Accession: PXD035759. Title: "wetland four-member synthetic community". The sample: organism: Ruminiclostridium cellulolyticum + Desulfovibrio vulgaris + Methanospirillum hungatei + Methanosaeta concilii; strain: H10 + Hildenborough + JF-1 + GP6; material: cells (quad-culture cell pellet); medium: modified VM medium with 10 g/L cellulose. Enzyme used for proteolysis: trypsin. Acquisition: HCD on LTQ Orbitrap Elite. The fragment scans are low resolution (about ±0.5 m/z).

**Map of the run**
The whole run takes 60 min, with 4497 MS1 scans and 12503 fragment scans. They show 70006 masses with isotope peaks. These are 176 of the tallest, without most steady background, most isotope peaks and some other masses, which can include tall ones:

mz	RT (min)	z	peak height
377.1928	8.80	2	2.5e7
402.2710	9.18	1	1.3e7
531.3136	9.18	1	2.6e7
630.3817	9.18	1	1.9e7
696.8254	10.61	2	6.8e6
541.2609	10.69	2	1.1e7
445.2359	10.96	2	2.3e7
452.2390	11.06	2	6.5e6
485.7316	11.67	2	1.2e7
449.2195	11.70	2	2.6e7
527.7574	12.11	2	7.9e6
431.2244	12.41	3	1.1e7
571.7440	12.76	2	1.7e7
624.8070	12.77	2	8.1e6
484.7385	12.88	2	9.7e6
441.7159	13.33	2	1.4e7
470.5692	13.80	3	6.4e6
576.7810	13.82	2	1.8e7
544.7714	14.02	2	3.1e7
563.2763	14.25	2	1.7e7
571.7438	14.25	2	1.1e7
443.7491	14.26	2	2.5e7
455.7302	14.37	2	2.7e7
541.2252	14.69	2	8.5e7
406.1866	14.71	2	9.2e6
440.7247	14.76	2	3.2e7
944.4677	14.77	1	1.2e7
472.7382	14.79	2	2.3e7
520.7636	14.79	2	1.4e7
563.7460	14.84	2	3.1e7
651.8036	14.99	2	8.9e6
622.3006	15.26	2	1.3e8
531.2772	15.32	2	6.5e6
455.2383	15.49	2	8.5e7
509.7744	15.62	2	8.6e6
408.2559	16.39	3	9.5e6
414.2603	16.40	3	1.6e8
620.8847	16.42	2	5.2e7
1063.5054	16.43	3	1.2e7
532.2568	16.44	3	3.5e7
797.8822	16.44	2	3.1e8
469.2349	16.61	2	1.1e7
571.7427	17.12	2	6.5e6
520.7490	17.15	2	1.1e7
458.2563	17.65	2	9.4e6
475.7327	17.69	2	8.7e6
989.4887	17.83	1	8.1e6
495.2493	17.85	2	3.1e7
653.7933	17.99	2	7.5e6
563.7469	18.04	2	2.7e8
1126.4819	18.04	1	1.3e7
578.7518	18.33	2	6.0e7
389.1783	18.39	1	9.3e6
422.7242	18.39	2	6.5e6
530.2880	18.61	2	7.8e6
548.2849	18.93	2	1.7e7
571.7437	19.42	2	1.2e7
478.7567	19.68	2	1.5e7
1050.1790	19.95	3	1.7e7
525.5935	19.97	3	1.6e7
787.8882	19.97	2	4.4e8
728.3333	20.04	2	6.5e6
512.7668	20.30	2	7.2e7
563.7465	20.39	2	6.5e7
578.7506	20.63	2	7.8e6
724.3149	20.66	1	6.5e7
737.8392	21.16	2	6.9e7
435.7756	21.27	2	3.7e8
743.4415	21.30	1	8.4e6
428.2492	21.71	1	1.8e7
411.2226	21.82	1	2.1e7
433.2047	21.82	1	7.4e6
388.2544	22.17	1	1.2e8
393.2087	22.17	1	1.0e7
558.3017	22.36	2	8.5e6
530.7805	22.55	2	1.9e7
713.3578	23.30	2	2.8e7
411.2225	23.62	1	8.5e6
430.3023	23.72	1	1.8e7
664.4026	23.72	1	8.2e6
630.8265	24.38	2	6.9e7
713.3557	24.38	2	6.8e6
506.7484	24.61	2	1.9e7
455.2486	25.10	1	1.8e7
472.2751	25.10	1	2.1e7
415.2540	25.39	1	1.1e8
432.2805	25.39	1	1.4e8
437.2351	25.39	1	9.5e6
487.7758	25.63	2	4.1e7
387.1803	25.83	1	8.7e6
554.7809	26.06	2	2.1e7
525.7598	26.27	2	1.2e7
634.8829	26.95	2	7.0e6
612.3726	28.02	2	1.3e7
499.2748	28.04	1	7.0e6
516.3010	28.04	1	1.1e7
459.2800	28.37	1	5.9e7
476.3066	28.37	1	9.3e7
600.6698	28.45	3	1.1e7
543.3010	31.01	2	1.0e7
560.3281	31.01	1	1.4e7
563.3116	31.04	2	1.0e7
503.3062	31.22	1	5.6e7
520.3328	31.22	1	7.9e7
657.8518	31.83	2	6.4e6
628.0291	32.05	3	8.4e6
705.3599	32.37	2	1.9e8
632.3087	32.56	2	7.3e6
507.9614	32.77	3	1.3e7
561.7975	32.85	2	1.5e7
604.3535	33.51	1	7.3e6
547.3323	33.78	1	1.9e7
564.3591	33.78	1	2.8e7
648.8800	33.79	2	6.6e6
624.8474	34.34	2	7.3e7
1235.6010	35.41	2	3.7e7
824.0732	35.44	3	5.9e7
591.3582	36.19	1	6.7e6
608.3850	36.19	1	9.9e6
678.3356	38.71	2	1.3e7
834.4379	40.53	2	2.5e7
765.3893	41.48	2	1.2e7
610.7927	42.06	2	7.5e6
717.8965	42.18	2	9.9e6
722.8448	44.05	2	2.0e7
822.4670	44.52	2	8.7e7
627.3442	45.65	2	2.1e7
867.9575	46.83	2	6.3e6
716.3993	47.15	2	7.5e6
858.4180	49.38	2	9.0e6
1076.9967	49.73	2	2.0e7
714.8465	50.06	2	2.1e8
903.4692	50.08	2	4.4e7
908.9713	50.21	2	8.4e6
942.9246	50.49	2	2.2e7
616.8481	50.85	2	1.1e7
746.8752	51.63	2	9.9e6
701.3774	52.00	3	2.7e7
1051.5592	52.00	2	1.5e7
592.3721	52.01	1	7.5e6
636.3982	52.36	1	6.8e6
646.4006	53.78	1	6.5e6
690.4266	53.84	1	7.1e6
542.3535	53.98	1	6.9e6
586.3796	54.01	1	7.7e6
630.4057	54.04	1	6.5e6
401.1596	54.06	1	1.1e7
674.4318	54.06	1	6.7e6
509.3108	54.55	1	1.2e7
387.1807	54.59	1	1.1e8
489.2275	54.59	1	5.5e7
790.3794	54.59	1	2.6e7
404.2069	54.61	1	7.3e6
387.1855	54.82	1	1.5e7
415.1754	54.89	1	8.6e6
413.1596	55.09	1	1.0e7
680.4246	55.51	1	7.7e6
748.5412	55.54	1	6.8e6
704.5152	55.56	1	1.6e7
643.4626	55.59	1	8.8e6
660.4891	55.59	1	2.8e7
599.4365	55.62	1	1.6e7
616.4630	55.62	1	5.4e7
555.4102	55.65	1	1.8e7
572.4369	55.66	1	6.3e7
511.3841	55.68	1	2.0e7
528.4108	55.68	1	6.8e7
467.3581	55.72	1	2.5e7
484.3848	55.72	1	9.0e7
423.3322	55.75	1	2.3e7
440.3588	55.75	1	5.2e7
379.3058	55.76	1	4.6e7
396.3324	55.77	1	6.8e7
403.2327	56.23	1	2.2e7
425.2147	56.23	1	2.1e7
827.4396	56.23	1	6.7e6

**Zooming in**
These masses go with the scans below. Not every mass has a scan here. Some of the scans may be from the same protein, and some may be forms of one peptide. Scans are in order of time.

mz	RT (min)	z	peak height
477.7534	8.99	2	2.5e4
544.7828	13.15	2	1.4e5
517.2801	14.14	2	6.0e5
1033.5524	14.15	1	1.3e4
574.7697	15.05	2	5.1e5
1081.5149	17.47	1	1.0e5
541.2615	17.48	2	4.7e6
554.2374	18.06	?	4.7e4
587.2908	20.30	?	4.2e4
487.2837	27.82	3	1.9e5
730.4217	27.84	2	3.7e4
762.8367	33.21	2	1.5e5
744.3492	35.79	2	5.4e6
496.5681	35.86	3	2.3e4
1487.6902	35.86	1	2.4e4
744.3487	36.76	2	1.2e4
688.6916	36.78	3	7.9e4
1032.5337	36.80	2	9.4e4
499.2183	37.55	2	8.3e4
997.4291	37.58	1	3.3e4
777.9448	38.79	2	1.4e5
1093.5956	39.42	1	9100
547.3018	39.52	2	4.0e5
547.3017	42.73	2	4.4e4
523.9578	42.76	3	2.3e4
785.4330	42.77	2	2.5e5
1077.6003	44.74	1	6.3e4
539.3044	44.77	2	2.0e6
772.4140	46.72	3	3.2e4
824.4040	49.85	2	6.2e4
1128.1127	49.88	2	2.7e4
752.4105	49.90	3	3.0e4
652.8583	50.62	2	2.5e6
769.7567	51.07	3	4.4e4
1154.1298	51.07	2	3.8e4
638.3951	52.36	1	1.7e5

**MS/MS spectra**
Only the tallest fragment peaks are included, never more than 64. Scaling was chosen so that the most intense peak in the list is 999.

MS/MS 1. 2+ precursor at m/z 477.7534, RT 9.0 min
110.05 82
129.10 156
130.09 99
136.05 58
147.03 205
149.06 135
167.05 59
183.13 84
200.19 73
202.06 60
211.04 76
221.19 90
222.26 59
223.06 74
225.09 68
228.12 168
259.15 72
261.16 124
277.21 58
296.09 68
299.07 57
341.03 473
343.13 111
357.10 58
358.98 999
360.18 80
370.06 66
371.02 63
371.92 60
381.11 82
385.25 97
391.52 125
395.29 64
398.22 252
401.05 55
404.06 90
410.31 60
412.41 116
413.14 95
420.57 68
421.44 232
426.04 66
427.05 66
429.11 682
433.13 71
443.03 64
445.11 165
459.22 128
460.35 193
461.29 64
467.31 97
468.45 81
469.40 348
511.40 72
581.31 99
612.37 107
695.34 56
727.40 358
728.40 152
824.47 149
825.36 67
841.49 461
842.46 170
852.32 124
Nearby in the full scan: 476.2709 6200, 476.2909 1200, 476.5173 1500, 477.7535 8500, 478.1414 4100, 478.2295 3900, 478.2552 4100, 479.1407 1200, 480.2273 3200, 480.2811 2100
Proposed peptide: INDTLHNK
Posterior probability: 99%
Protein: Copper amine oxidase domain protein (Ccel_1942, B8I3E7)
Peak labels:
| m/z | ion |
|---|---|
| 110.05 | imm. H |
| 129.10 | y1-H2O |
| 147.03 | y1 |
| 200.19 | a2 |
| 211.04 | b2-NH3 |
| 228.12 | b2 |
| 261.16 | y2 |
| 343.13 | b3 |
| 381.11 | y3-NH3 |
| 398.22 | y3 |
| 421.44 | y7++ |
| 511.40 | y4 |
| 612.37 | y5 |
| 727.40 | y6 |
| 728.40 | y6 13C |
| 841.49 | y7 |
| 842.46 | y7 13C |

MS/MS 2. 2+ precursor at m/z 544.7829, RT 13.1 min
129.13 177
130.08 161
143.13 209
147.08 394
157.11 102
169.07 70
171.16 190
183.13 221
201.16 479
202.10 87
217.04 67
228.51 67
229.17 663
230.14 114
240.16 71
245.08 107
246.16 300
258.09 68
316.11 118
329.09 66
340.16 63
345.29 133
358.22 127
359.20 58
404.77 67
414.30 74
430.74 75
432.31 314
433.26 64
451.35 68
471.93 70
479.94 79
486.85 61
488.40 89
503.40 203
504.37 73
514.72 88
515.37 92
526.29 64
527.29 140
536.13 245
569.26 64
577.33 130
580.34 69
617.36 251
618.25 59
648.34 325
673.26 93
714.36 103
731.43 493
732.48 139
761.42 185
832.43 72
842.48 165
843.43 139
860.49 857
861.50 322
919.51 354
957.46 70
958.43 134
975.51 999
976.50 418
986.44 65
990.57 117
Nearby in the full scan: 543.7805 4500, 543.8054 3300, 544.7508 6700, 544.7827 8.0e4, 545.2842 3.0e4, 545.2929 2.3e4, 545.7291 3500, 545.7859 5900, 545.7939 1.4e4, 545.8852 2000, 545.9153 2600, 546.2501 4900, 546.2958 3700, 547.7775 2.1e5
Proposed peptide: LDENNASVVK
Posterior probability: 99%
Protein: Endonuclease MutS2 (mutS2, B8I1Z8)
Peak labels:
| m/z | ion |
|---|---|
| 129.13 | y1-H2O |
| 147.08 | y1 |
| 201.16 | a2 |
| 229.17 | b2 |
| 246.16 | y2 |
| 340.16 | b3-H2O |
| 345.29 | y3 |
| 358.22 | b3 |
| 414.30 | y4-H2O |
| 430.74 | y8++ |
| 432.31 | y4 |
| 433.26 | y4 13C |
| 488.40 | y9++ |
| 503.40 | y5 |
| 504.37 | y5 13C |
| 536.13 | parent-H2O++ |
| 569.26 | b5-NH3 |
| 617.36 | y6 |
| 618.25 | y6 13C |
| 714.36 | y7-NH3 |
| 731.43 | y7 |
| 732.48 | y7 13C |
| 842.48 | y8-H2O |
| 860.49 | y8 |
| 861.50 | y8 13C |
| 957.46 | y9-H2O |
| 958.43 | y9-NH3 |
| 975.51 | y9 |
| 976.50 | y9 13C |

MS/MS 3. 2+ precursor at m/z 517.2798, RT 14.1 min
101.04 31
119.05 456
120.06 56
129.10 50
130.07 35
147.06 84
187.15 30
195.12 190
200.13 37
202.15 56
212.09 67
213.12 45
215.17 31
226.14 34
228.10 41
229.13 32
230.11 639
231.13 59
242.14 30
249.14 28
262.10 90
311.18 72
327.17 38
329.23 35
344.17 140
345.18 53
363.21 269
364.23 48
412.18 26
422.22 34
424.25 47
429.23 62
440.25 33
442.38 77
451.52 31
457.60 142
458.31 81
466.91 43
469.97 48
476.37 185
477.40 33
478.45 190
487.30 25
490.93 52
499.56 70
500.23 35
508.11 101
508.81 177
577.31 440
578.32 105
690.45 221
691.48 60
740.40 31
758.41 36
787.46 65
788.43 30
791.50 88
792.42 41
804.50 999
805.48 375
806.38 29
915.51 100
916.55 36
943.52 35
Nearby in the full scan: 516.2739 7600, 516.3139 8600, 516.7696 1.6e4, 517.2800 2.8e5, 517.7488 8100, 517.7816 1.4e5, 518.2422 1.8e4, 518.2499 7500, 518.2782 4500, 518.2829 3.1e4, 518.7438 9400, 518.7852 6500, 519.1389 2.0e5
Proposed peptide: TQNITITDK
Posterior probability: 99%
Protein: Type 3a cellulose-binding domain protein (Ccel_1491, B8I218)
Peak labels:
| m/z | ion |
|---|---|
| 129.10 | y1-H2O |
| 147.06 | y1 |
| 202.15 | a2 |
| 212.09 | b2-H2O |
| 230.11 | b2 |
| 262.10 | y2 |
| 327.17 | b3-NH3 |
| 344.17 | b3 |
| 363.21 | y3 |
| 364.23 | y3 13C |
| 429.23 | a4 |
| 440.25 | b4-NH3 |
| 458.31 | y4-H2O |
| 476.37 | y4 |
| 477.40 | y4 13C |
| 508.11 | parent-H2O++ |
| 577.31 | y5 |
| 578.32 | y5 13C |
| 690.45 | y6 |
| 691.48 | y6 13C |
| 787.46 | y7-NH3 |
| 788.43 | y7-NH3 13C |
| 804.50 | y7 |
| 805.48 | y7 13C |
| 915.51 | y8-NH3 |
| 916.55 | y8-NH3 13C |

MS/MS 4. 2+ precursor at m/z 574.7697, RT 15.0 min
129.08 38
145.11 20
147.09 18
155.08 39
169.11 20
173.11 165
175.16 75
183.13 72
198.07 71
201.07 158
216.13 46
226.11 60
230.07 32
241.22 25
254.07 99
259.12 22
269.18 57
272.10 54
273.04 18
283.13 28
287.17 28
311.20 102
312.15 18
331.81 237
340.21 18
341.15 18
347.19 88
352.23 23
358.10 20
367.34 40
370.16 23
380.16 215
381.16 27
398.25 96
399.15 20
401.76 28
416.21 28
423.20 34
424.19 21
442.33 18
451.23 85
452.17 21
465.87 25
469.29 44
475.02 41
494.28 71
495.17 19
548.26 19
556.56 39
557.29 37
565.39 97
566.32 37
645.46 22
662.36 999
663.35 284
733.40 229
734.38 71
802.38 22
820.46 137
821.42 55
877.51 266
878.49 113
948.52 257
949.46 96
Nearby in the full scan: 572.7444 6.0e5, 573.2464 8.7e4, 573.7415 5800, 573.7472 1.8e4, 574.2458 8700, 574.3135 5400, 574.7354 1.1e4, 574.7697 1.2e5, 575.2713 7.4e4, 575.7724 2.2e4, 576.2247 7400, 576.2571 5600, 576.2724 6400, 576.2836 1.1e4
Proposed peptide: EAAGSAPAFGDR
Posterior probability: 99%
Protein: Delta-aminolevulinic acid dehydratase (Ccel_1279, B8I0R0)
Peak labels:
| m/z | ion |
|---|---|
| 173.11 | a2 |
| 175.16 | y1 |
| 183.13 | b2-H2O |
| 201.07 | b2 |
| 254.07 | b3-H2O |
| 311.20 | b4-H2O |
| 331.81 | y6++ |
| 347.19 | y3 |
| 367.34 | y7++ |
| 398.25 | b5-H2O |
| 416.21 | b5 |
| 469.29 | b6-H2O |
| 494.28 | y4 |
| 495.17 | y4 13C |
| 548.26 | y5-NH3 |
| 565.39 | y5 |
| 662.36 | y6 |
| 663.35 | y6 13C |
| 733.40 | y7 |
| 734.38 | y7 13C |
| 820.46 | y8 |
| 821.42 | y8 13C |
| 877.51 | y9 |
| 878.49 | y9 13C |
| 948.52 | y10 |
| 949.46 | y10 13C |

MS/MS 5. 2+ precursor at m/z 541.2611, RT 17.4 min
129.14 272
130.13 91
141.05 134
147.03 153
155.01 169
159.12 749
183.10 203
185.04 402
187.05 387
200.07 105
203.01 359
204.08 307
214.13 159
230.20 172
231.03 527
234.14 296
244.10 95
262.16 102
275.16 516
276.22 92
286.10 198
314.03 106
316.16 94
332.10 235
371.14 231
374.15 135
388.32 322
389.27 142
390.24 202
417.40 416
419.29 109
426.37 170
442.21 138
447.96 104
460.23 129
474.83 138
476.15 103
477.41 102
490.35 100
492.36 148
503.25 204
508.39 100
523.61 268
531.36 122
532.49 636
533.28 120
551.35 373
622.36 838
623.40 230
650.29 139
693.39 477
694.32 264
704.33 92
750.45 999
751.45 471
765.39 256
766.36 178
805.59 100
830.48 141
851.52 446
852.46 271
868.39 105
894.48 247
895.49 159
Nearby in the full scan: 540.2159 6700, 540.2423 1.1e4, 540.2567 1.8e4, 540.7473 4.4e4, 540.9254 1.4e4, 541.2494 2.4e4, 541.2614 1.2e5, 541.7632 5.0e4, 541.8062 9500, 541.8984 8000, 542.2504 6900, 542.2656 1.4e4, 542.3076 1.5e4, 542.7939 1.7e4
Proposed peptide: DDTGAAYIAGK
Posterior probability: 99%
Protein: Type 3a cellulose-binding domain protein (Ccel_1491, B8I218)
Peak labels:
| m/z | ion |
|---|---|
| 129.14 | y1-H2O |
| 147.03 | y1 |
| 203.01 | a2 |
| 231.03 | b2 |
| 275.16 | y3 |
| 314.03 | b3-H2O |
| 332.10 | b3 |
| 371.14 | b4-H2O |
| 388.32 | y4 |
| 426.37 | y9++ |
| 442.21 | b5-H2O |
| 460.23 | b5 |
| 503.25 | a6 |
| 531.36 | b6 |
| 532.49 | parent-H2O++ |
| 551.35 | y5 |
| 622.36 | y6 |
| 623.40 | y6 13C |
| 693.39 | y7 |
| 750.45 | y8 |
| 751.45 | y8 13C |
| 851.52 | y9 |
| 852.46 | y9 13C |

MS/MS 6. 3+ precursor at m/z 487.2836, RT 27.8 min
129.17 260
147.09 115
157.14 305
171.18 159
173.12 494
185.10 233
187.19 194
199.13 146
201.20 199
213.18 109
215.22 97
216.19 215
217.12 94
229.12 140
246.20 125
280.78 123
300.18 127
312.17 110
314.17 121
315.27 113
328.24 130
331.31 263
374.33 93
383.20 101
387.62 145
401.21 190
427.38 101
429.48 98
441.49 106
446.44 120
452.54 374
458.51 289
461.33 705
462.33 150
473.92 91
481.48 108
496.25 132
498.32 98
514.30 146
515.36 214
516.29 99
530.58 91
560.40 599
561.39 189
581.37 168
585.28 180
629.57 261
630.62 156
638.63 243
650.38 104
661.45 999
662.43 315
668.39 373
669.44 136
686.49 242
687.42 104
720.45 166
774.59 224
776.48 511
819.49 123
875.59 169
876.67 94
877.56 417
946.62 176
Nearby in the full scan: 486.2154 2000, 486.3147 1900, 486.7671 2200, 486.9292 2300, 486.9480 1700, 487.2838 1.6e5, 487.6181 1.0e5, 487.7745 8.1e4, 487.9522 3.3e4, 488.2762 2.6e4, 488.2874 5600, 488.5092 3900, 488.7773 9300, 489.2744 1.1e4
Proposed peptide: SPDTIATLTVSKVK
Posterior probability: 99%
Protein: Copper amine oxidase domain protein (Ccel_1942, B8I3E7)
Peak labels:
| m/z | ion |
|---|---|
| 129.17 | y1-H2O |
| 147.09 | y1 |
| 157.14 | a2 |
| 185.10 | b2 |
| 246.20 | y2 |
| 280.78 | y5++ |
| 300.18 | b3 |
| 331.31 | y6++ |
| 374.33 | y3 |
| 383.20 | b4-H2O |
| 401.21 | b4 |
| 461.33 | y4 |
| 462.33 | y4 13C |
| 473.92 | y9++ |
| 481.48 | parent-H2O+++ |
| 496.25 | b5-H2O |
| 514.30 | b5 |
| 530.58 | y10++ |
| 560.40 | y5 |
| 561.39 | y5 13C |
| 585.28 | b6 |
| 638.63 | y12++ |
| 661.45 | y6 |
| 662.43 | y6 13C |
| 668.39 | b7-H2O |
| 669.44 | b7-H2O 13C |
| 774.59 | y7 |
| 875.59 | y8 |
| 876.67 | y8 13C |
| 946.62 | y9 |

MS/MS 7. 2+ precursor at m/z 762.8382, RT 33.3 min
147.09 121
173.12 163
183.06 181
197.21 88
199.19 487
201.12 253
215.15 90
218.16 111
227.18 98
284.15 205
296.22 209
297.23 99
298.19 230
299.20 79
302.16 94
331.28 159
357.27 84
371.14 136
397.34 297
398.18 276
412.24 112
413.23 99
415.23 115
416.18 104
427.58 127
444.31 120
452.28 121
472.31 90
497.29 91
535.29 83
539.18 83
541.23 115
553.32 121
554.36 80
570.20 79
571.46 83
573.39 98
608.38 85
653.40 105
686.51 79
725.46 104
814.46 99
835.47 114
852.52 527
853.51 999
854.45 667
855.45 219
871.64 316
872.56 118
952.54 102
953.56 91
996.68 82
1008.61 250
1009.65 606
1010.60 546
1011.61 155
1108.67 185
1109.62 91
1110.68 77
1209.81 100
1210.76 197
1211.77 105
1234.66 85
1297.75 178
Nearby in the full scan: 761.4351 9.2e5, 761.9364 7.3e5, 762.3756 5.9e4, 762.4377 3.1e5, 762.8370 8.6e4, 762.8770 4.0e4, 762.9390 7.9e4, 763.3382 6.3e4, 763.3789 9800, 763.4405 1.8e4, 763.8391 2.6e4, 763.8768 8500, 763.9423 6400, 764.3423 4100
Proposed peptide: unknown

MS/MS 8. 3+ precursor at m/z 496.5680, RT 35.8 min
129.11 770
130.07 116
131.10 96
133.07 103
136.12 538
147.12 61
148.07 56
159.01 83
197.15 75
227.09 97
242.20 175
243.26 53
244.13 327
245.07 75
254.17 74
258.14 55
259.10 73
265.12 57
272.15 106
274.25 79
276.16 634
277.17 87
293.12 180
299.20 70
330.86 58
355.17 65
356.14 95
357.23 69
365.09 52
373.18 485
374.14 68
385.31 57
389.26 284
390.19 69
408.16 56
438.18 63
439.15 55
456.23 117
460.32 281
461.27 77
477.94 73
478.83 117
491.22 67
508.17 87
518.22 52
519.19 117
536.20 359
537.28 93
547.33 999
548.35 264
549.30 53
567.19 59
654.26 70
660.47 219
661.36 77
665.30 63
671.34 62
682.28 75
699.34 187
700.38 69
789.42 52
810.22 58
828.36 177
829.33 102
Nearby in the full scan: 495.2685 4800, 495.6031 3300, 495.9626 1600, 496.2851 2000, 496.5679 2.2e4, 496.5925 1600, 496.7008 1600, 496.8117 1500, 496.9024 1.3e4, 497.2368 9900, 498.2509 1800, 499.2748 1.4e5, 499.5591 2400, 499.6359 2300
Proposed peptide: DQEYYEISAIKE
Posterior probability: 99%
Protein: Copper amine oxidase domain protein (Ccel_1942, B8I3E7)
Peak labels:
| m/z | ion |
|---|---|
| 136.12 | imm. Y |
| 227.09 | b2-NH3 |
| 244.13 | b2 |
| 258.14 | y2-H2O |
| 276.16 | y2 |
| 330.86 | y6++ |
| 355.17 | b3-H2O |
| 356.14 | b3-NH3 |
| 373.18 | b3 |
| 374.14 | b3 13C |
| 389.26 | y3 |
| 390.19 | y3 13C |
| 460.32 | y4 |
| 461.27 | y4 13C |
| 518.22 | b4-H2O |
| 519.19 | b4-NH3 |
| 536.20 | b4 |
| 537.28 | b4 13C |
| 547.33 | y5 |
| 548.35 | y5 13C |
| 660.47 | y6 |
| 661.36 | y6 13C |
| 682.28 | b5-NH3 |
| 699.34 | b5 |
| 700.38 | b5 13C |
| 789.42 | y7 |
| 828.36 | b6 |
| 829.33 | b6 13C |

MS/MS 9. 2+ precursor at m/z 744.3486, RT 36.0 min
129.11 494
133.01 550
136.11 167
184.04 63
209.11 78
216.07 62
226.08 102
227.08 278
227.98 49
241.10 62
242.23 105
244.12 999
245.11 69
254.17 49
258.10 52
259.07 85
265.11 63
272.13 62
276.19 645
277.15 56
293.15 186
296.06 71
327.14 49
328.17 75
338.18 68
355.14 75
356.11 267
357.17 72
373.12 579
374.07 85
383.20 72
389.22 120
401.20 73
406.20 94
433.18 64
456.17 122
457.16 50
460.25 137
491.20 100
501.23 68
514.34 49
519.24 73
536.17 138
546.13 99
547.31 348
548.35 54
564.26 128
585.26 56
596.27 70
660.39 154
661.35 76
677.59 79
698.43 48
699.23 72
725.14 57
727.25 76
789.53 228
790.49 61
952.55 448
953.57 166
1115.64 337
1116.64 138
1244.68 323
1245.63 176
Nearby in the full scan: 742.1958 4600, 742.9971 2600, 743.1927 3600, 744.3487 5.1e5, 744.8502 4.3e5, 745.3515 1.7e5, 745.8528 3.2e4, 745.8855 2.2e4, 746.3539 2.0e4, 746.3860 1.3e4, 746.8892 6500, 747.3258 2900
Same neutral mass as scan 8, in a different charge state and at about the same time. The peaks in common include that scan's b4, b5, y2, y3, y4, y5, y6 and y7.
Proposed peptide: DQEYYEISAIKE
Posterior probability: 99%
Protein: Copper amine oxidase domain protein (Ccel_1942, B8I3E7)
Peak labels:
| m/z | ion |
|---|---|
| 136.11 | imm. Y |
| 216.07 | a2 |
| 226.08 | b2-H2O |
| 227.08 | b2-NH3 |
| 244.12 | b2 |
| 258.10 | y2-H2O |
| 259.07 | y2-NH3 |
| 276.19 | y2 |
| 355.14 | b3-H2O |
| 356.11 | b3-NH3 |
| 357.17 | b3-NH3 13C |
| 373.12 | b3 |
| 374.07 | b3 13C |
| 389.22 | y3 |
| 460.25 | y4 |
| 519.24 | b4-NH3 |
| 536.17 | b4 |
| 547.31 | y5 |
| 548.35 | y5 13C |
| 660.39 | y6 |
| 661.35 | y6 13C |
| 699.23 | b5 |
| 789.53 | y7 |
| 790.49 | y7 13C |
| 952.55 | y8 |
| 953.57 | y8 13C |
| 1115.64 | y9 |
| 1116.64 | y9 13C |
| 1244.68 | y10 |
| 1245.63 | y10 13C |

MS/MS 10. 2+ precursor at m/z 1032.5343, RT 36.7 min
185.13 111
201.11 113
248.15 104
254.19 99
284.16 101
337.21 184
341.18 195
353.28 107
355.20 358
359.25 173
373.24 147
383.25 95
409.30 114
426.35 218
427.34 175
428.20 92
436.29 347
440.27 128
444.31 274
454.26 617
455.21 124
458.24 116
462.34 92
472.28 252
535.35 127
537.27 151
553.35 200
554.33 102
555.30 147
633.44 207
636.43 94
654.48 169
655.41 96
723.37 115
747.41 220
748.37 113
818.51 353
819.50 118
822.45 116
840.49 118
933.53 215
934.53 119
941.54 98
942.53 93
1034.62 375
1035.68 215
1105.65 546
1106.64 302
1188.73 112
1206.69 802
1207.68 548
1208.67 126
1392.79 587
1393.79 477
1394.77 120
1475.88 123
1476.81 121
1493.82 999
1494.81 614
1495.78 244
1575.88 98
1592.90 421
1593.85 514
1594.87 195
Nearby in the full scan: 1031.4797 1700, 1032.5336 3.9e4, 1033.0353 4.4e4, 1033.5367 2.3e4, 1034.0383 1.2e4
Proposed peptide: LGTTVVTWTATDANGNTITK
Posterior probability: 99%
Protein: Type 3a cellulose-binding domain protein (Ccel_1491, B8I218)
Peak labels:
| m/z | ion |
|---|---|
| 248.15 | y2 |
| 254.19 | b3-H2O |
| 355.20 | b4-H2O |
| 373.24 | b4 |
| 444.31 | a5 or y4-H2O |
| 454.26 | b5-H2O |
| 455.21 | b5-H2O 13C |
| 462.34 | y4 |
| 472.28 | b5 |
| 553.35 | b6-H2O or y11++ |
| 633.44 | y6 |
| 654.48 | b7-H2O |
| 655.41 | b7-H2O 13C |
| 747.41 | y7 or y14++ |
| 818.51 | y8 |
| 819.50 | y8 13C |
| 840.49 | b8-H2O |
| 933.53 | y9 |
| 934.53 | y9 13C |
| 941.54 | b9-H2O |
| 1034.62 | y10 |
| 1035.68 | y10 13C |
| 1105.65 | y11 |
| 1106.64 | y11 13C |
| 1188.73 | y12-H2O |
| 1206.69 | y12 |
| 1207.68 | y12 13C |
| 1392.79 | y13 |
| 1393.79 | y13 13C |
| 1475.88 | y14-H2O |
| 1493.82 | y14 |
| 1494.81 | y14 13C |
| 1575.88 | y15-NH3 |
| 1592.90 | y15 |
| 1593.85 | y15 13C |

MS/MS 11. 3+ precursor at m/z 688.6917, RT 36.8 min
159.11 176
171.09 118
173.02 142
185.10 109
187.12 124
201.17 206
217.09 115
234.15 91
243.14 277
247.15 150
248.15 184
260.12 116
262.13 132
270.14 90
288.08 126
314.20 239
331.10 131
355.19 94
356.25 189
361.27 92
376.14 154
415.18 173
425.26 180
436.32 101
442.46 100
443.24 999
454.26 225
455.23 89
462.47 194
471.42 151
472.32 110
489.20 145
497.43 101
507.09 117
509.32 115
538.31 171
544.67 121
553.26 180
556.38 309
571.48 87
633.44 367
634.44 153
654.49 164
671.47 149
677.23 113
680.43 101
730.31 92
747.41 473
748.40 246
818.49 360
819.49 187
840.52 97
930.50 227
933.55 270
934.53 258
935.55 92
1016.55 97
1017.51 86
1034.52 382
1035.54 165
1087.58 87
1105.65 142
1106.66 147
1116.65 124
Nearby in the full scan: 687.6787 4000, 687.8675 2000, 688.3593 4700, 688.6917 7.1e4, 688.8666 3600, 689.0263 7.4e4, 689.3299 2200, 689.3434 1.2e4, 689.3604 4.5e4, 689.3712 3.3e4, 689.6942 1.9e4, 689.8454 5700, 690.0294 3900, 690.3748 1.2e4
Same neutral mass as scan 10, in a different charge state and at about the same time. The peaks in common include scan 10's y2, y4, y6, y8, y9, y10 and y11.
Proposed peptide: LGTTVVTWTATDANGNTITK
Posterior probability: 99%
Protein: Type 3a cellulose-binding domain protein (Ccel_1491, B8I218)
Peak labels:
| m/z | ion |
|---|---|
| 159.11 | imm. W |
| 171.09 | b2 |
| 248.15 | y2 |
| 361.27 | y3 |
| 462.47 | y4 |
| 571.48 | b6 |
| 633.44 | y6 |
| 634.44 | y6 13C |
| 747.41 | y7 |
| 748.40 | y7 13C |
| 818.49 | y8 |
| 819.49 | y8 13C |
| 840.52 | b8-H2O |
| 933.55 | y9 |
| 1034.52 | y10 |
| 1035.54 | y10 13C |
| 1105.65 | y11 |

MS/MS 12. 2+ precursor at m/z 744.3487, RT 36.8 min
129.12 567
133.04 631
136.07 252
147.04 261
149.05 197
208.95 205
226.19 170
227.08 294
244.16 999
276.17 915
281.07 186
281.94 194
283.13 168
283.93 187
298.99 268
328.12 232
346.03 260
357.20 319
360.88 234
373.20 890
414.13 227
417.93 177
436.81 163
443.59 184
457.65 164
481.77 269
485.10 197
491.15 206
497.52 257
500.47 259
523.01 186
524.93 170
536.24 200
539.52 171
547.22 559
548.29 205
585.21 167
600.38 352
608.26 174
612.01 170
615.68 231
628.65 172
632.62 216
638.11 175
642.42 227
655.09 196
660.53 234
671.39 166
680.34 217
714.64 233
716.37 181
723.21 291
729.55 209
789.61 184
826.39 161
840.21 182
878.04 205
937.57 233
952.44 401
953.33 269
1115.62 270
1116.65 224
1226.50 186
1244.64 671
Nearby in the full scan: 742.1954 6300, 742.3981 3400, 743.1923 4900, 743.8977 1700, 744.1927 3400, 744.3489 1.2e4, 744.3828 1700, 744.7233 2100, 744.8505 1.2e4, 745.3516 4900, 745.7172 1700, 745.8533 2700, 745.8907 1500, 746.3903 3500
Same precursor as scan 9. Recurring here: scan 9's b4, y2, y5, y6, y7, y8, y9 and y10.
Proposed peptide: DQEYYEISAIKE
Posterior probability: 99%
Protein: Copper amine oxidase domain protein (Ccel_1942, B8I3E7)
Peak labels:
| m/z | ion |
|---|---|
| 136.07 | imm. Y |
| 226.19 | b2-H2O |
| 227.08 | b2-NH3 |
| 244.16 | b2 |
| 276.17 | y2 |
| 373.20 | b3 |
| 536.24 | b4 |
| 547.22 | y5 |
| 548.29 | y5 13C |
| 642.42 | y6-H2O |
| 660.53 | y6 |
| 789.61 | y7 |
| 952.44 | y8 |
| 953.33 | y8 13C |
| 1115.62 | y9 |
| 1116.65 | y9 13C |
| 1244.64 | y10 |

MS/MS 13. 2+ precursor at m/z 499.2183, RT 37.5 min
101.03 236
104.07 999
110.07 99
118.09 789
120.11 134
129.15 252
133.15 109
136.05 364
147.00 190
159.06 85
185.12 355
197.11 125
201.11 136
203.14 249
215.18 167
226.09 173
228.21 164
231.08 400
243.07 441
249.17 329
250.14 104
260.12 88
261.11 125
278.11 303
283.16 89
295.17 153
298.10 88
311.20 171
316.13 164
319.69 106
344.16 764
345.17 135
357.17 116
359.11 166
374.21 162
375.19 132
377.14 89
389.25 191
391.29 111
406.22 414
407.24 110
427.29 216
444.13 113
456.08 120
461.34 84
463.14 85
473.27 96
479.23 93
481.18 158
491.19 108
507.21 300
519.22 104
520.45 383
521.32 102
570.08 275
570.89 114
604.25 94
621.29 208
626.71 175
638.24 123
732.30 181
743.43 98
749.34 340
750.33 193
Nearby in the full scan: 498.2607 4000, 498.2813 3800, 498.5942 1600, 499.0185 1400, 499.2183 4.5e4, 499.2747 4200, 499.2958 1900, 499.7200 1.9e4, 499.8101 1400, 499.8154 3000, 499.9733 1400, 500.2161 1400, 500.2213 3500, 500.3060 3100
Proposed peptide: DDIYNQMV
Posterior probability: 99%
Protein: Copper amine oxidase domain protein (Ccel_1942, B8I3E7)
Peak labels:
| m/z | ion |
|---|---|
| 104.07 | imm. M |
| 118.09 | y1 |
| 136.05 | imm. Y |
| 203.14 | a2 |
| 231.08 | b2 |
| 249.17 | y2 |
| 316.13 | a3 |
| 344.16 | b3 |
| 377.14 | y3 |
| 491.19 | y4 |
| 507.21 | b4 |
| 604.25 | b5-NH3 |
| 621.29 | b5 |
| 732.30 | b6-NH3 |
| 749.34 | b6 |

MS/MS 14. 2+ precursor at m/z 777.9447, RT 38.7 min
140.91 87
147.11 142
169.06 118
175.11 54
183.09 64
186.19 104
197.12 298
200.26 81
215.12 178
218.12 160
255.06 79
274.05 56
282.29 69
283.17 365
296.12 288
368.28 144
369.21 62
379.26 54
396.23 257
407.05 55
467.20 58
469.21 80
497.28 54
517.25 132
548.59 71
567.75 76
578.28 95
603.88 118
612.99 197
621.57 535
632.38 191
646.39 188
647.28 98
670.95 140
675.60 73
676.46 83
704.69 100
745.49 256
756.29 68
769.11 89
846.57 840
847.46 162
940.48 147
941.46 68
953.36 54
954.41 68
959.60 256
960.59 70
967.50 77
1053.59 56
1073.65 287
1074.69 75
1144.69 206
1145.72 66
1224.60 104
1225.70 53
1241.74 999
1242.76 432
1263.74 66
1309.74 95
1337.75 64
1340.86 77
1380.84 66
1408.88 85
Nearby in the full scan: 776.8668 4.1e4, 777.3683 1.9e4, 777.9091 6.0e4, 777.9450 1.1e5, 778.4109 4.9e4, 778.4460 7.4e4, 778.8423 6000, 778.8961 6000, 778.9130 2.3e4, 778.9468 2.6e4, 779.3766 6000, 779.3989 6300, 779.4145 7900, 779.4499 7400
Proposed peptide: LTVPANITVEATAVR
Posterior probability: 99%
Protein: Type 3a cellulose-binding domain protein (Ccel_1491, B8I218)
Peak labels:
| m/z | ion |
|---|---|
| 175.11 | y1 |
| 197.12 | b2-H2O |
| 215.12 | b2 |
| 296.12 | b3-H2O |
| 517.25 | y5 |
| 578.28 | b6-H2O |
| 621.57 | y12++ |
| 646.39 | y6 |
| 647.28 | y6 13C |
| 670.95 | y13++ |
| 745.49 | y7 |
| 769.11 | parent-H2O++ |
| 846.57 | y8 |
| 847.46 | y8 13C |
| 959.60 | y9 |
| 960.59 | y9 13C |
| 1073.65 | y10 |
| 1074.69 | y10 13C |
| 1144.69 | y11 |
| 1145.72 | y11 13C |
| 1241.74 | y12 |
| 1242.76 | y12 13C |
| 1263.74 | b13-H2O |
| 1340.86 | y13 |
| 1380.84 | b14 |

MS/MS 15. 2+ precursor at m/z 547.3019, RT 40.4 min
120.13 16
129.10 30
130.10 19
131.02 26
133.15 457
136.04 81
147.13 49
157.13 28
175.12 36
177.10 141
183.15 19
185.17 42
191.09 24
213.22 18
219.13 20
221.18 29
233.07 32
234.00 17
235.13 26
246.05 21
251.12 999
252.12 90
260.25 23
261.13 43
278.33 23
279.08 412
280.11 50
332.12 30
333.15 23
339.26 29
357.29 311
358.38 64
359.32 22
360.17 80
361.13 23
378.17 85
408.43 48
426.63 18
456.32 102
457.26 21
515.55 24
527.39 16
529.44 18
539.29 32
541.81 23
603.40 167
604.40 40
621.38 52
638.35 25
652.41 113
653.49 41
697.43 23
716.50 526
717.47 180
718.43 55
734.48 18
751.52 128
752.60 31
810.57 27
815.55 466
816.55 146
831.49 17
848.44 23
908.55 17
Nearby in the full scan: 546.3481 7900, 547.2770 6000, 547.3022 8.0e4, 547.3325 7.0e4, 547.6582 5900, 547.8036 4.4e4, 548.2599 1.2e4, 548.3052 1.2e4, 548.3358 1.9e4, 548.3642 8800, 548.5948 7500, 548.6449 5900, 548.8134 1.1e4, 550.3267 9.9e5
Proposed peptide: DYVLM(+15.99)VPLK
Posterior probability: 99%
Protein: Copper amine oxidase domain protein (Ccel_1942, B8I3E7)
Peak labels:
| m/z | ion |
|---|---|
| 129.10 | y1-H2O |
| 136.04 | imm. Y |
| 147.13 | y1 |
| 251.12 | a2 |
| 260.25 | y2 |
| 261.13 | b2-H2O |
| 279.08 | b2 |
| 339.26 | y3-H2O |
| 357.29 | y3 |
| 358.38 | y3 13C |
| 360.17 | b3-H2O |
| 378.17 | b3 |
| 408.43 | y7++ |
| 456.32 | y4 |
| 457.26 | y4 13C |
| 603.40 | y5 |
| 604.40 | y5 13C |
| 638.35 | b5 |
| 716.50 | y6 |
| 717.47 | y6 13C |
| 815.55 | y7 |
| 816.55 | y7 13C |

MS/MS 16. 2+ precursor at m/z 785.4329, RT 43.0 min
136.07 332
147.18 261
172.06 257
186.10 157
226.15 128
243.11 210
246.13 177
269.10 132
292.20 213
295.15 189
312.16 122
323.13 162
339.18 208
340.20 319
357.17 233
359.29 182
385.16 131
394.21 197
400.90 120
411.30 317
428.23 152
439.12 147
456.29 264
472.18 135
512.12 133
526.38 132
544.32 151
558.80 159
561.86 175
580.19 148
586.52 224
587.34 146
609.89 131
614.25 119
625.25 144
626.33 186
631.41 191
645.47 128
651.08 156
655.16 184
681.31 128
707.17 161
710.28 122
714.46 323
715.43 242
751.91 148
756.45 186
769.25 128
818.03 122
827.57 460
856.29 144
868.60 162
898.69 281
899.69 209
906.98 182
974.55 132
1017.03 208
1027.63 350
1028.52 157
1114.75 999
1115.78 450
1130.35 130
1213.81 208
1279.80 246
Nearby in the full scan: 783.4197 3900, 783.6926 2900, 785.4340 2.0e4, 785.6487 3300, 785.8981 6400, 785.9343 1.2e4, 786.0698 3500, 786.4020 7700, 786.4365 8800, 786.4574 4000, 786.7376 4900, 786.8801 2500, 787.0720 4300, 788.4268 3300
Proposed peptide: ANGNVSEALQNIIVK
Posterior probability: 99%
Protein: Type 3a cellulose-binding domain protein (Ccel_1491, B8I218)
Peak labels:
| m/z | ion |
|---|---|
| 147.18 | y1 |
| 186.10 | b2 |
| 226.15 | b3-NH3 |
| 243.11 | b3 |
| 246.13 | y2 |
| 339.18 | b4-H2O |
| 340.20 | b4-NH3 |
| 357.17 | b4 |
| 359.29 | y3 |
| 428.23 | a5 |
| 456.29 | b5 |
| 526.38 | b6-NH3 |
| 586.52 | y5 |
| 714.46 | y6 |
| 827.57 | y7 |
| 898.69 | y8 |
| 1027.63 | y9 |
| 1028.52 | y9 13C |
| 1114.75 | y10 |
| 1115.78 | y10 13C |
| 1213.81 | y11 |

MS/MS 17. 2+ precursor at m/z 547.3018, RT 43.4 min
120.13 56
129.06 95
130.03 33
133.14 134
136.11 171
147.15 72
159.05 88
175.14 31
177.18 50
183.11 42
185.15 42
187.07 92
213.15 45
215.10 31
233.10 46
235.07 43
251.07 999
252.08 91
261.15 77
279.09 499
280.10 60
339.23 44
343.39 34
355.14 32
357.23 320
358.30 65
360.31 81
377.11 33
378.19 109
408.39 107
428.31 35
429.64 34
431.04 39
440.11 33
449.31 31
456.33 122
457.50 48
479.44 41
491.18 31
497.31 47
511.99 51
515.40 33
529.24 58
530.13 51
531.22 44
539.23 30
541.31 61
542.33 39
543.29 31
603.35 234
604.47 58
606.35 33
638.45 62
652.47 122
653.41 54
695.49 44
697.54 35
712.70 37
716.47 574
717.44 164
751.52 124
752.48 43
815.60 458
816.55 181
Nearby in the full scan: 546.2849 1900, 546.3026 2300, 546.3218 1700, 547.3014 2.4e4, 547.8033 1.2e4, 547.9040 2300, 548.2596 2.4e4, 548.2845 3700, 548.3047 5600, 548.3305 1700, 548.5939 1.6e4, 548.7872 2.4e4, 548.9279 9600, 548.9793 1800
Same precursor as scan 15, but 3 min later. Recurring here: scan 15's b5, y1, y3, y4, y5, y6, y7 and y7++.
Proposed peptide: DYVLM(+15.99)VPLK
Posterior probability: 99%
Protein: Copper amine oxidase domain protein (Ccel_1942, B8I3E7)
Peak labels:
| m/z | ion |
|---|---|
| 129.06 | y1-H2O |
| 136.11 | imm. Y |
| 147.15 | y1 |
| 251.07 | a2 |
| 261.15 | b2-H2O |
| 279.09 | b2 |
| 339.23 | y3-H2O |
| 357.23 | y3 |
| 358.30 | y3 13C |
| 360.31 | b3-H2O |
| 378.19 | b3 |
| 408.39 | y7++ |
| 456.33 | y4 |
| 457.50 | y4 13C |
| 491.18 | b4 |
| 603.35 | y5 |
| 604.47 | y5 13C |
| 638.45 | b5 |
| 716.47 | y6 |
| 717.44 | y6 13C |
| 815.60 | y7 |
| 816.55 | y7 13C |

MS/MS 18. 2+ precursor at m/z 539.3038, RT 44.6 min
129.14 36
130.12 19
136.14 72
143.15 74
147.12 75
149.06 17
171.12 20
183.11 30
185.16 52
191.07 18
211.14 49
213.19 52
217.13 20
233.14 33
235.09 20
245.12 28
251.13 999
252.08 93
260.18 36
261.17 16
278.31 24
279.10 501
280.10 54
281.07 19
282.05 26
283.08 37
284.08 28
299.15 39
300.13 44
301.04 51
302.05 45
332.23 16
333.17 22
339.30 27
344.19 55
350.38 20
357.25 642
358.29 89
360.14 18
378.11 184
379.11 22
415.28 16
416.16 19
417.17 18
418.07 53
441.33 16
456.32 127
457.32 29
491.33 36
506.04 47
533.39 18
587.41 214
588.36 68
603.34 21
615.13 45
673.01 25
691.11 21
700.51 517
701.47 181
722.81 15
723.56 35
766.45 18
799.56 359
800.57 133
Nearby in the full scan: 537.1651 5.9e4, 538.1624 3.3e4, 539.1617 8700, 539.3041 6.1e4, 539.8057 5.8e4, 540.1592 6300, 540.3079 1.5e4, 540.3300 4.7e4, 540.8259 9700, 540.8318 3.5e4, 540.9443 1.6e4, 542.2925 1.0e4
Relative to scan 17, this peptide measures about 16.00 Da lighter. The peaks in common include that scan's b2, b3, b4, y1, y3 and y4. Shifted by that mass: that scan's y5 to 587.41, y6 to 700.51, y7 to 799.56.
Proposed peptide: DYVLMVPLK
Posterior probability: 99%
Protein: Copper amine oxidase domain protein (Ccel_1942, B8I3E7)
Peak labels:
| m/z | ion |
|---|---|
| 129.14 | y1-H2O |
| 136.14 | imm. Y |
| 147.12 | y1 |
| 251.13 | a2 |
| 260.18 | y2 |
| 279.10 | b2 |
| 339.30 | y3-H2O |
| 357.25 | y3 |
| 358.29 | y3 13C |
| 378.11 | b3 |
| 379.11 | b3 13C |
| 456.32 | y4 |
| 457.32 | y4 13C |
| 491.33 | b4 |
| 587.41 | y5 |
| 588.36 | y5 13C |
| 700.51 | y6 |
| 701.47 | y6 13C |
| 799.56 | y7 |
| 800.57 | y7 13C |

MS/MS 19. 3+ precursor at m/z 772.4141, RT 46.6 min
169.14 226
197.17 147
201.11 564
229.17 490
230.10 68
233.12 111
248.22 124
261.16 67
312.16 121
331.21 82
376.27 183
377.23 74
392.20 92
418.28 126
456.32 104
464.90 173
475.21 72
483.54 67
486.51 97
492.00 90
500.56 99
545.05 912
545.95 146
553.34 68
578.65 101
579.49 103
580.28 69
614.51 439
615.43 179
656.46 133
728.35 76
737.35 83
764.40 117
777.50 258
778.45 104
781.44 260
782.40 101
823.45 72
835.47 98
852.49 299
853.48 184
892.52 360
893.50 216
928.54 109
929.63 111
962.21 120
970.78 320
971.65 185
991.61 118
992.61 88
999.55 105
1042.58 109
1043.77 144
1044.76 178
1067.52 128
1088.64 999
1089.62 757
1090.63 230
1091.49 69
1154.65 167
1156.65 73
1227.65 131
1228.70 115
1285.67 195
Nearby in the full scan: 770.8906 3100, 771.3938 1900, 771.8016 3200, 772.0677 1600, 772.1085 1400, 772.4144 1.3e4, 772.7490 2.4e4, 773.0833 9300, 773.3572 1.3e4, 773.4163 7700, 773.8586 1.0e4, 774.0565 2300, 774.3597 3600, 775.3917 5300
Proposed peptide: DIFPVKVENNAPVDYPVGITK
Posterior probability: 99%
Protein: Type 3a cellulose-binding domain protein (Ccel_1491, B8I218)
Peak labels:
| m/z | ion |
|---|---|
| 201.11 | a2 |
| 229.17 | b2 |
| 248.22 | y2 |
| 376.27 | b3 |
| 418.28 | y4 |
| 464.90 | b8++ |
| 545.05 | y10++ |
| 614.51 | y6 or b11++ |
| 777.50 | y7 |
| 778.45 | y7 13C |
| 781.44 | b7-H2O |
| 782.40 | b7-H2O 13C |
| 892.52 | y8 |
| 893.50 | y8 13C |
| 928.54 | b8 |
| 970.78 | y18++ |
| 991.61 | y9 |
| 992.61 | y9 13C |
| 1042.58 | b9 |
| 1088.64 | y10 |
| 1089.62 | y10 13C |
| 1156.65 | b10 |
| 1227.65 | b11 |
| 1228.70 | b11 13C |

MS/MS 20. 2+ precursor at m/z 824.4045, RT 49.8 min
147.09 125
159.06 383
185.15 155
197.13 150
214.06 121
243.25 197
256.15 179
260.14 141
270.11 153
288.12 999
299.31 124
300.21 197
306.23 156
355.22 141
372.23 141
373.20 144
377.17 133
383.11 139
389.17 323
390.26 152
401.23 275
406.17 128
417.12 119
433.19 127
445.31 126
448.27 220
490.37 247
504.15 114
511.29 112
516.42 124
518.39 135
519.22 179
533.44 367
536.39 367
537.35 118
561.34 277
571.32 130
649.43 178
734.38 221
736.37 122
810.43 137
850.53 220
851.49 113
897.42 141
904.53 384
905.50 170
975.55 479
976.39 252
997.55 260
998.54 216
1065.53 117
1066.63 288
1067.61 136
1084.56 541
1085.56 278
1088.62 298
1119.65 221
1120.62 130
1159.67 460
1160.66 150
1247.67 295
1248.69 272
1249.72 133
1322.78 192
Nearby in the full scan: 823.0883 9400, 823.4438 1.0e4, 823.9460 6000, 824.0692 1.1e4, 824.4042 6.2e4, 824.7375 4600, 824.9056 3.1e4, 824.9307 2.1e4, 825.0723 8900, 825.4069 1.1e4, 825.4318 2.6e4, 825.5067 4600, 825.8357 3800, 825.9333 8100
Proposed peptide: TGELYSFNSLFNQK
Posterior probability: 99%
Protein: Copper amine oxidase domain protein (Ccel_1942, B8I3E7)
Peak labels:
| m/z | ion |
|---|---|
| 147.09 | y1 |
| 159.06 | b2 |
| 260.14 | a3 |
| 270.11 | b3-H2O |
| 288.12 | b3 |
| 372.23 | y3-NH3 |
| 373.20 | a4 |
| 389.17 | y3 |
| 401.23 | b4 |
| 518.39 | y4-H2O |
| 536.39 | y4 |
| 537.35 | y4 13C |
| 649.43 | y5 |
| 736.37 | y6 |
| 850.53 | y7 |
| 851.49 | y7 13C |
| 997.55 | y8 |
| 1084.56 | y9 |
| 1085.56 | y9 13C |
| 1247.67 | y10 |
| 1248.69 | y10 13C |

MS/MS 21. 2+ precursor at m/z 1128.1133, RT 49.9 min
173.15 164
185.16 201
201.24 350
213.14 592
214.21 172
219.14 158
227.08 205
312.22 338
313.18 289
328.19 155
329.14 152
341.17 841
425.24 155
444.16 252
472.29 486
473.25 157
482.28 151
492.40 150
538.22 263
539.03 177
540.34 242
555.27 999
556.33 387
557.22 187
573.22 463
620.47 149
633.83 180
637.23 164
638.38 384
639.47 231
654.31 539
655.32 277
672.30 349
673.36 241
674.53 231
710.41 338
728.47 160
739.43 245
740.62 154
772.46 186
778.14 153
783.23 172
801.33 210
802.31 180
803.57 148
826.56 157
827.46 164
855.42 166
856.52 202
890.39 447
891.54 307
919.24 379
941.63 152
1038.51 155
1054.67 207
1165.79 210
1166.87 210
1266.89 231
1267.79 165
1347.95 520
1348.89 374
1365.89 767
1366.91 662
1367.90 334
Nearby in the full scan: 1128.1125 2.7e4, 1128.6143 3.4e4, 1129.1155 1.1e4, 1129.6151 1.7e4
Proposed peptide: VIVIDSTKPVLTVPENMTVEA
Posterior probability: 99%
Protein: Type 3a cellulose-binding domain protein (Ccel_1491, B8I218)
Peak labels:
| m/z | ion |
|---|---|
| 185.16 | a2 |
| 213.14 | b2 |
| 219.14 | y2 |
| 312.22 | b3 |
| 425.24 | b4 |
| 540.34 | b5 |
| 710.41 | b7-H2O |
| 728.47 | b7 |
| 856.52 | b8 |
| 890.39 | y8 |
| 891.54 | y8 13C |
| 919.24 | b17++ |
| 1165.79 | b11 |
| 1266.89 | b12 |
| 1267.79 | b12 13C |
| 1365.89 | b13 |
| 1366.91 | b13 13C |

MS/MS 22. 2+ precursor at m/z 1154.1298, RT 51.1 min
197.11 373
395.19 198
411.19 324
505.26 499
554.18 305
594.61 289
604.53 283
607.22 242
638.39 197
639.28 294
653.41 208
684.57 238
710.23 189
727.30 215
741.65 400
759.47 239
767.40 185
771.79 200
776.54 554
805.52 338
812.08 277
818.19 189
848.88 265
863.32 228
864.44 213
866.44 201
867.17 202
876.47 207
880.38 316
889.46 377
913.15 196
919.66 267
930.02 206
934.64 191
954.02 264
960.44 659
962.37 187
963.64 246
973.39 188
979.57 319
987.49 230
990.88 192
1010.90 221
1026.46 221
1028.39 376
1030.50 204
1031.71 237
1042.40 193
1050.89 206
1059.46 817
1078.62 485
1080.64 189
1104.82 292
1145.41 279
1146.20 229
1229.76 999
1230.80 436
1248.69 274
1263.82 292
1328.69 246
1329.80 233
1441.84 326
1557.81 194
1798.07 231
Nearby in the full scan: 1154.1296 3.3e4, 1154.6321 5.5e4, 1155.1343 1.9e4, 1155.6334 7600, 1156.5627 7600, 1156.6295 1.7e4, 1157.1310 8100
Proposed peptide: VPVVDQNNLVGIVALGDVATDAK
Posterior probability: 99%
Protein: Putative signal transduction protein with CBS domains (Ccel_1780, B8I2Y8)
Peak labels:
| m/z | ion |
|---|---|
| 197.11 | b2 |
| 395.19 | b4 |
| 505.26 | y5 |
| 604.53 | y6 |
| 638.39 | b6 |
| 776.54 | y8 |
| 866.44 | b8 |
| 889.46 | y9 |
| 960.44 | y10 |
| 962.37 | b9-NH3 |
| 979.57 | b9 |
| 1059.46 | y11 |
| 1078.62 | b10 |
| 1104.82 | y22++ |
| 1145.41 | parent-H2O++ |
| 1229.76 | y13 |
| 1230.80 | y13 13C |
| 1248.69 | b12 |
| 1328.69 | y14 |
| 1441.84 | y15 |
| 1798.07 | y18 |

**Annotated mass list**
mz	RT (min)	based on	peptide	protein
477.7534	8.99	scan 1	INDTLHNK	Copper amine oxidase domain protein (B8I3E7)
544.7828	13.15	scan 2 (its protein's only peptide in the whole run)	LDENNASVVK	mutS2 (rests on one peptide)
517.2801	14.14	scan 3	TQNITITDK	Type 3a cellulose-binding domain protein (B8I218)
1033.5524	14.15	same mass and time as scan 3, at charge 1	TQNITITDK	Type 3a cellulose-binding domain protein (B8I218)
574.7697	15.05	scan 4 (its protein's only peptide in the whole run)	EAAGSAPAFGDR	Delta-aminolevulinic acid dehydratase (B8I0R0) (rests on one peptide)
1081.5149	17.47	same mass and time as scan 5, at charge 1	DDTGAAYIAGK	Type 3a cellulose-binding domain protein (B8I218)
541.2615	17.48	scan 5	DDTGAAYIAGK	Type 3a cellulose-binding domain protein (B8I218)
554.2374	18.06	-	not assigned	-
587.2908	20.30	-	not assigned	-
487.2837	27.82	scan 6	SPDTIATLTVSKVK	Copper amine oxidase domain protein (B8I3E7)
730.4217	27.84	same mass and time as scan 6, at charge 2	SPDTIATLTVSKVK	Copper amine oxidase domain protein (B8I3E7)
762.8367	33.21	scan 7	not assigned	-
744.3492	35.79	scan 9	DQEYYEISAIKE	Copper amine oxidase domain protein (B8I3E7)
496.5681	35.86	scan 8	DQEYYEISAIKE	Copper amine oxidase domain protein (B8I3E7)
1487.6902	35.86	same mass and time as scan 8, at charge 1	DQEYYEISAIKE	Copper amine oxidase domain protein (B8I3E7)
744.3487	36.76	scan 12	DQEYYEISAIKE	Copper amine oxidase domain protein (B8I3E7)
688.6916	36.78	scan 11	LGTTVVTWTATDANGNTITK	Type 3a cellulose-binding domain protein (B8I218)
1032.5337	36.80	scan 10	LGTTVVTWTATDANGNTITK	Type 3a cellulose-binding domain protein (B8I218)
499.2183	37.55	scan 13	DDIYNQMV	Copper amine oxidase domain protein (B8I3E7)
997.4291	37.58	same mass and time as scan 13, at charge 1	DDIYNQMV	Copper amine oxidase domain protein (B8I3E7)
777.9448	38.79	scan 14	LTVPANITVEATAVR	Type 3a cellulose-binding domain protein (B8I218)
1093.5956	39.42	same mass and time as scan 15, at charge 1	DYVLM(+15.99)VPLK	Copper amine oxidase domain protein (B8I3E7)
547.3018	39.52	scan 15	DYVLM(+15.99)VPLK	Copper amine oxidase domain protein (B8I3E7)
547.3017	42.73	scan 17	DYVLM(+15.99)VPLK	Copper amine oxidase domain protein (B8I3E7)
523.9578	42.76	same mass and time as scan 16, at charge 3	ANGNVSEALQNIIVK	Type 3a cellulose-binding domain protein (B8I218)
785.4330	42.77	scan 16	ANGNVSEALQNIIVK	Type 3a cellulose-binding domain protein (B8I218)
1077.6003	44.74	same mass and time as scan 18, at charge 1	DYVLMVPLK	Copper amine oxidase domain protein (B8I3E7)
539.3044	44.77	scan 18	DYVLMVPLK	Copper amine oxidase domain protein (B8I3E7)
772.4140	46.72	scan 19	DIFPVKVENNAPVDYPVGITK	Type 3a cellulose-binding domain protein (B8I218)
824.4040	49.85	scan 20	TGELYSFNSLFNQK	Copper amine oxidase domain protein (B8I3E7)
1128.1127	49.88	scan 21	VIVIDSTKPVLTVPENMTVEA	Type 3a cellulose-binding domain protein (B8I218)
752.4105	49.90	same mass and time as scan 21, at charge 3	VIVIDSTKPVLTVPENMTVEA	Type 3a cellulose-binding domain protein (B8I218)
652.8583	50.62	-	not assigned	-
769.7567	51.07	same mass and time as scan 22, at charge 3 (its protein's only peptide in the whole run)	VPVVDQNNLVGIVALGDVATDAK	Putative signal transduction protein with CBS domains (B8I2Y8) (rests on one peptide)
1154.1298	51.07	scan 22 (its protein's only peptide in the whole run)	VPVVDQNNLVGIVALGDVATDAK	Putative signal transduction protein with CBS domains (B8I2Y8) (rests on one peptide)
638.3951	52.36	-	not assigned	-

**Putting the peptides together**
- Scans 1, 6, 8, 9, 12, 13, 15, 17, 18 and 20: 6 peptides of Copper amine oxidase domain protein (Ccel_1942, B8I3E7). These scans cover residues 67-74, 149-162, 240-247, 272-280 and 455-480 of its 480 residues.
- Scans 3, 5, 10, 11, 14, 16, 19 and 21: 7 peptides of Type 3a cellulose-binding domain protein (Ccel_1491, B8I218). These scans cover residues 210-220, 608-628, 1021-1041, 1049-1063, 1112-1140 and 2045-2059 of its 2344 residues.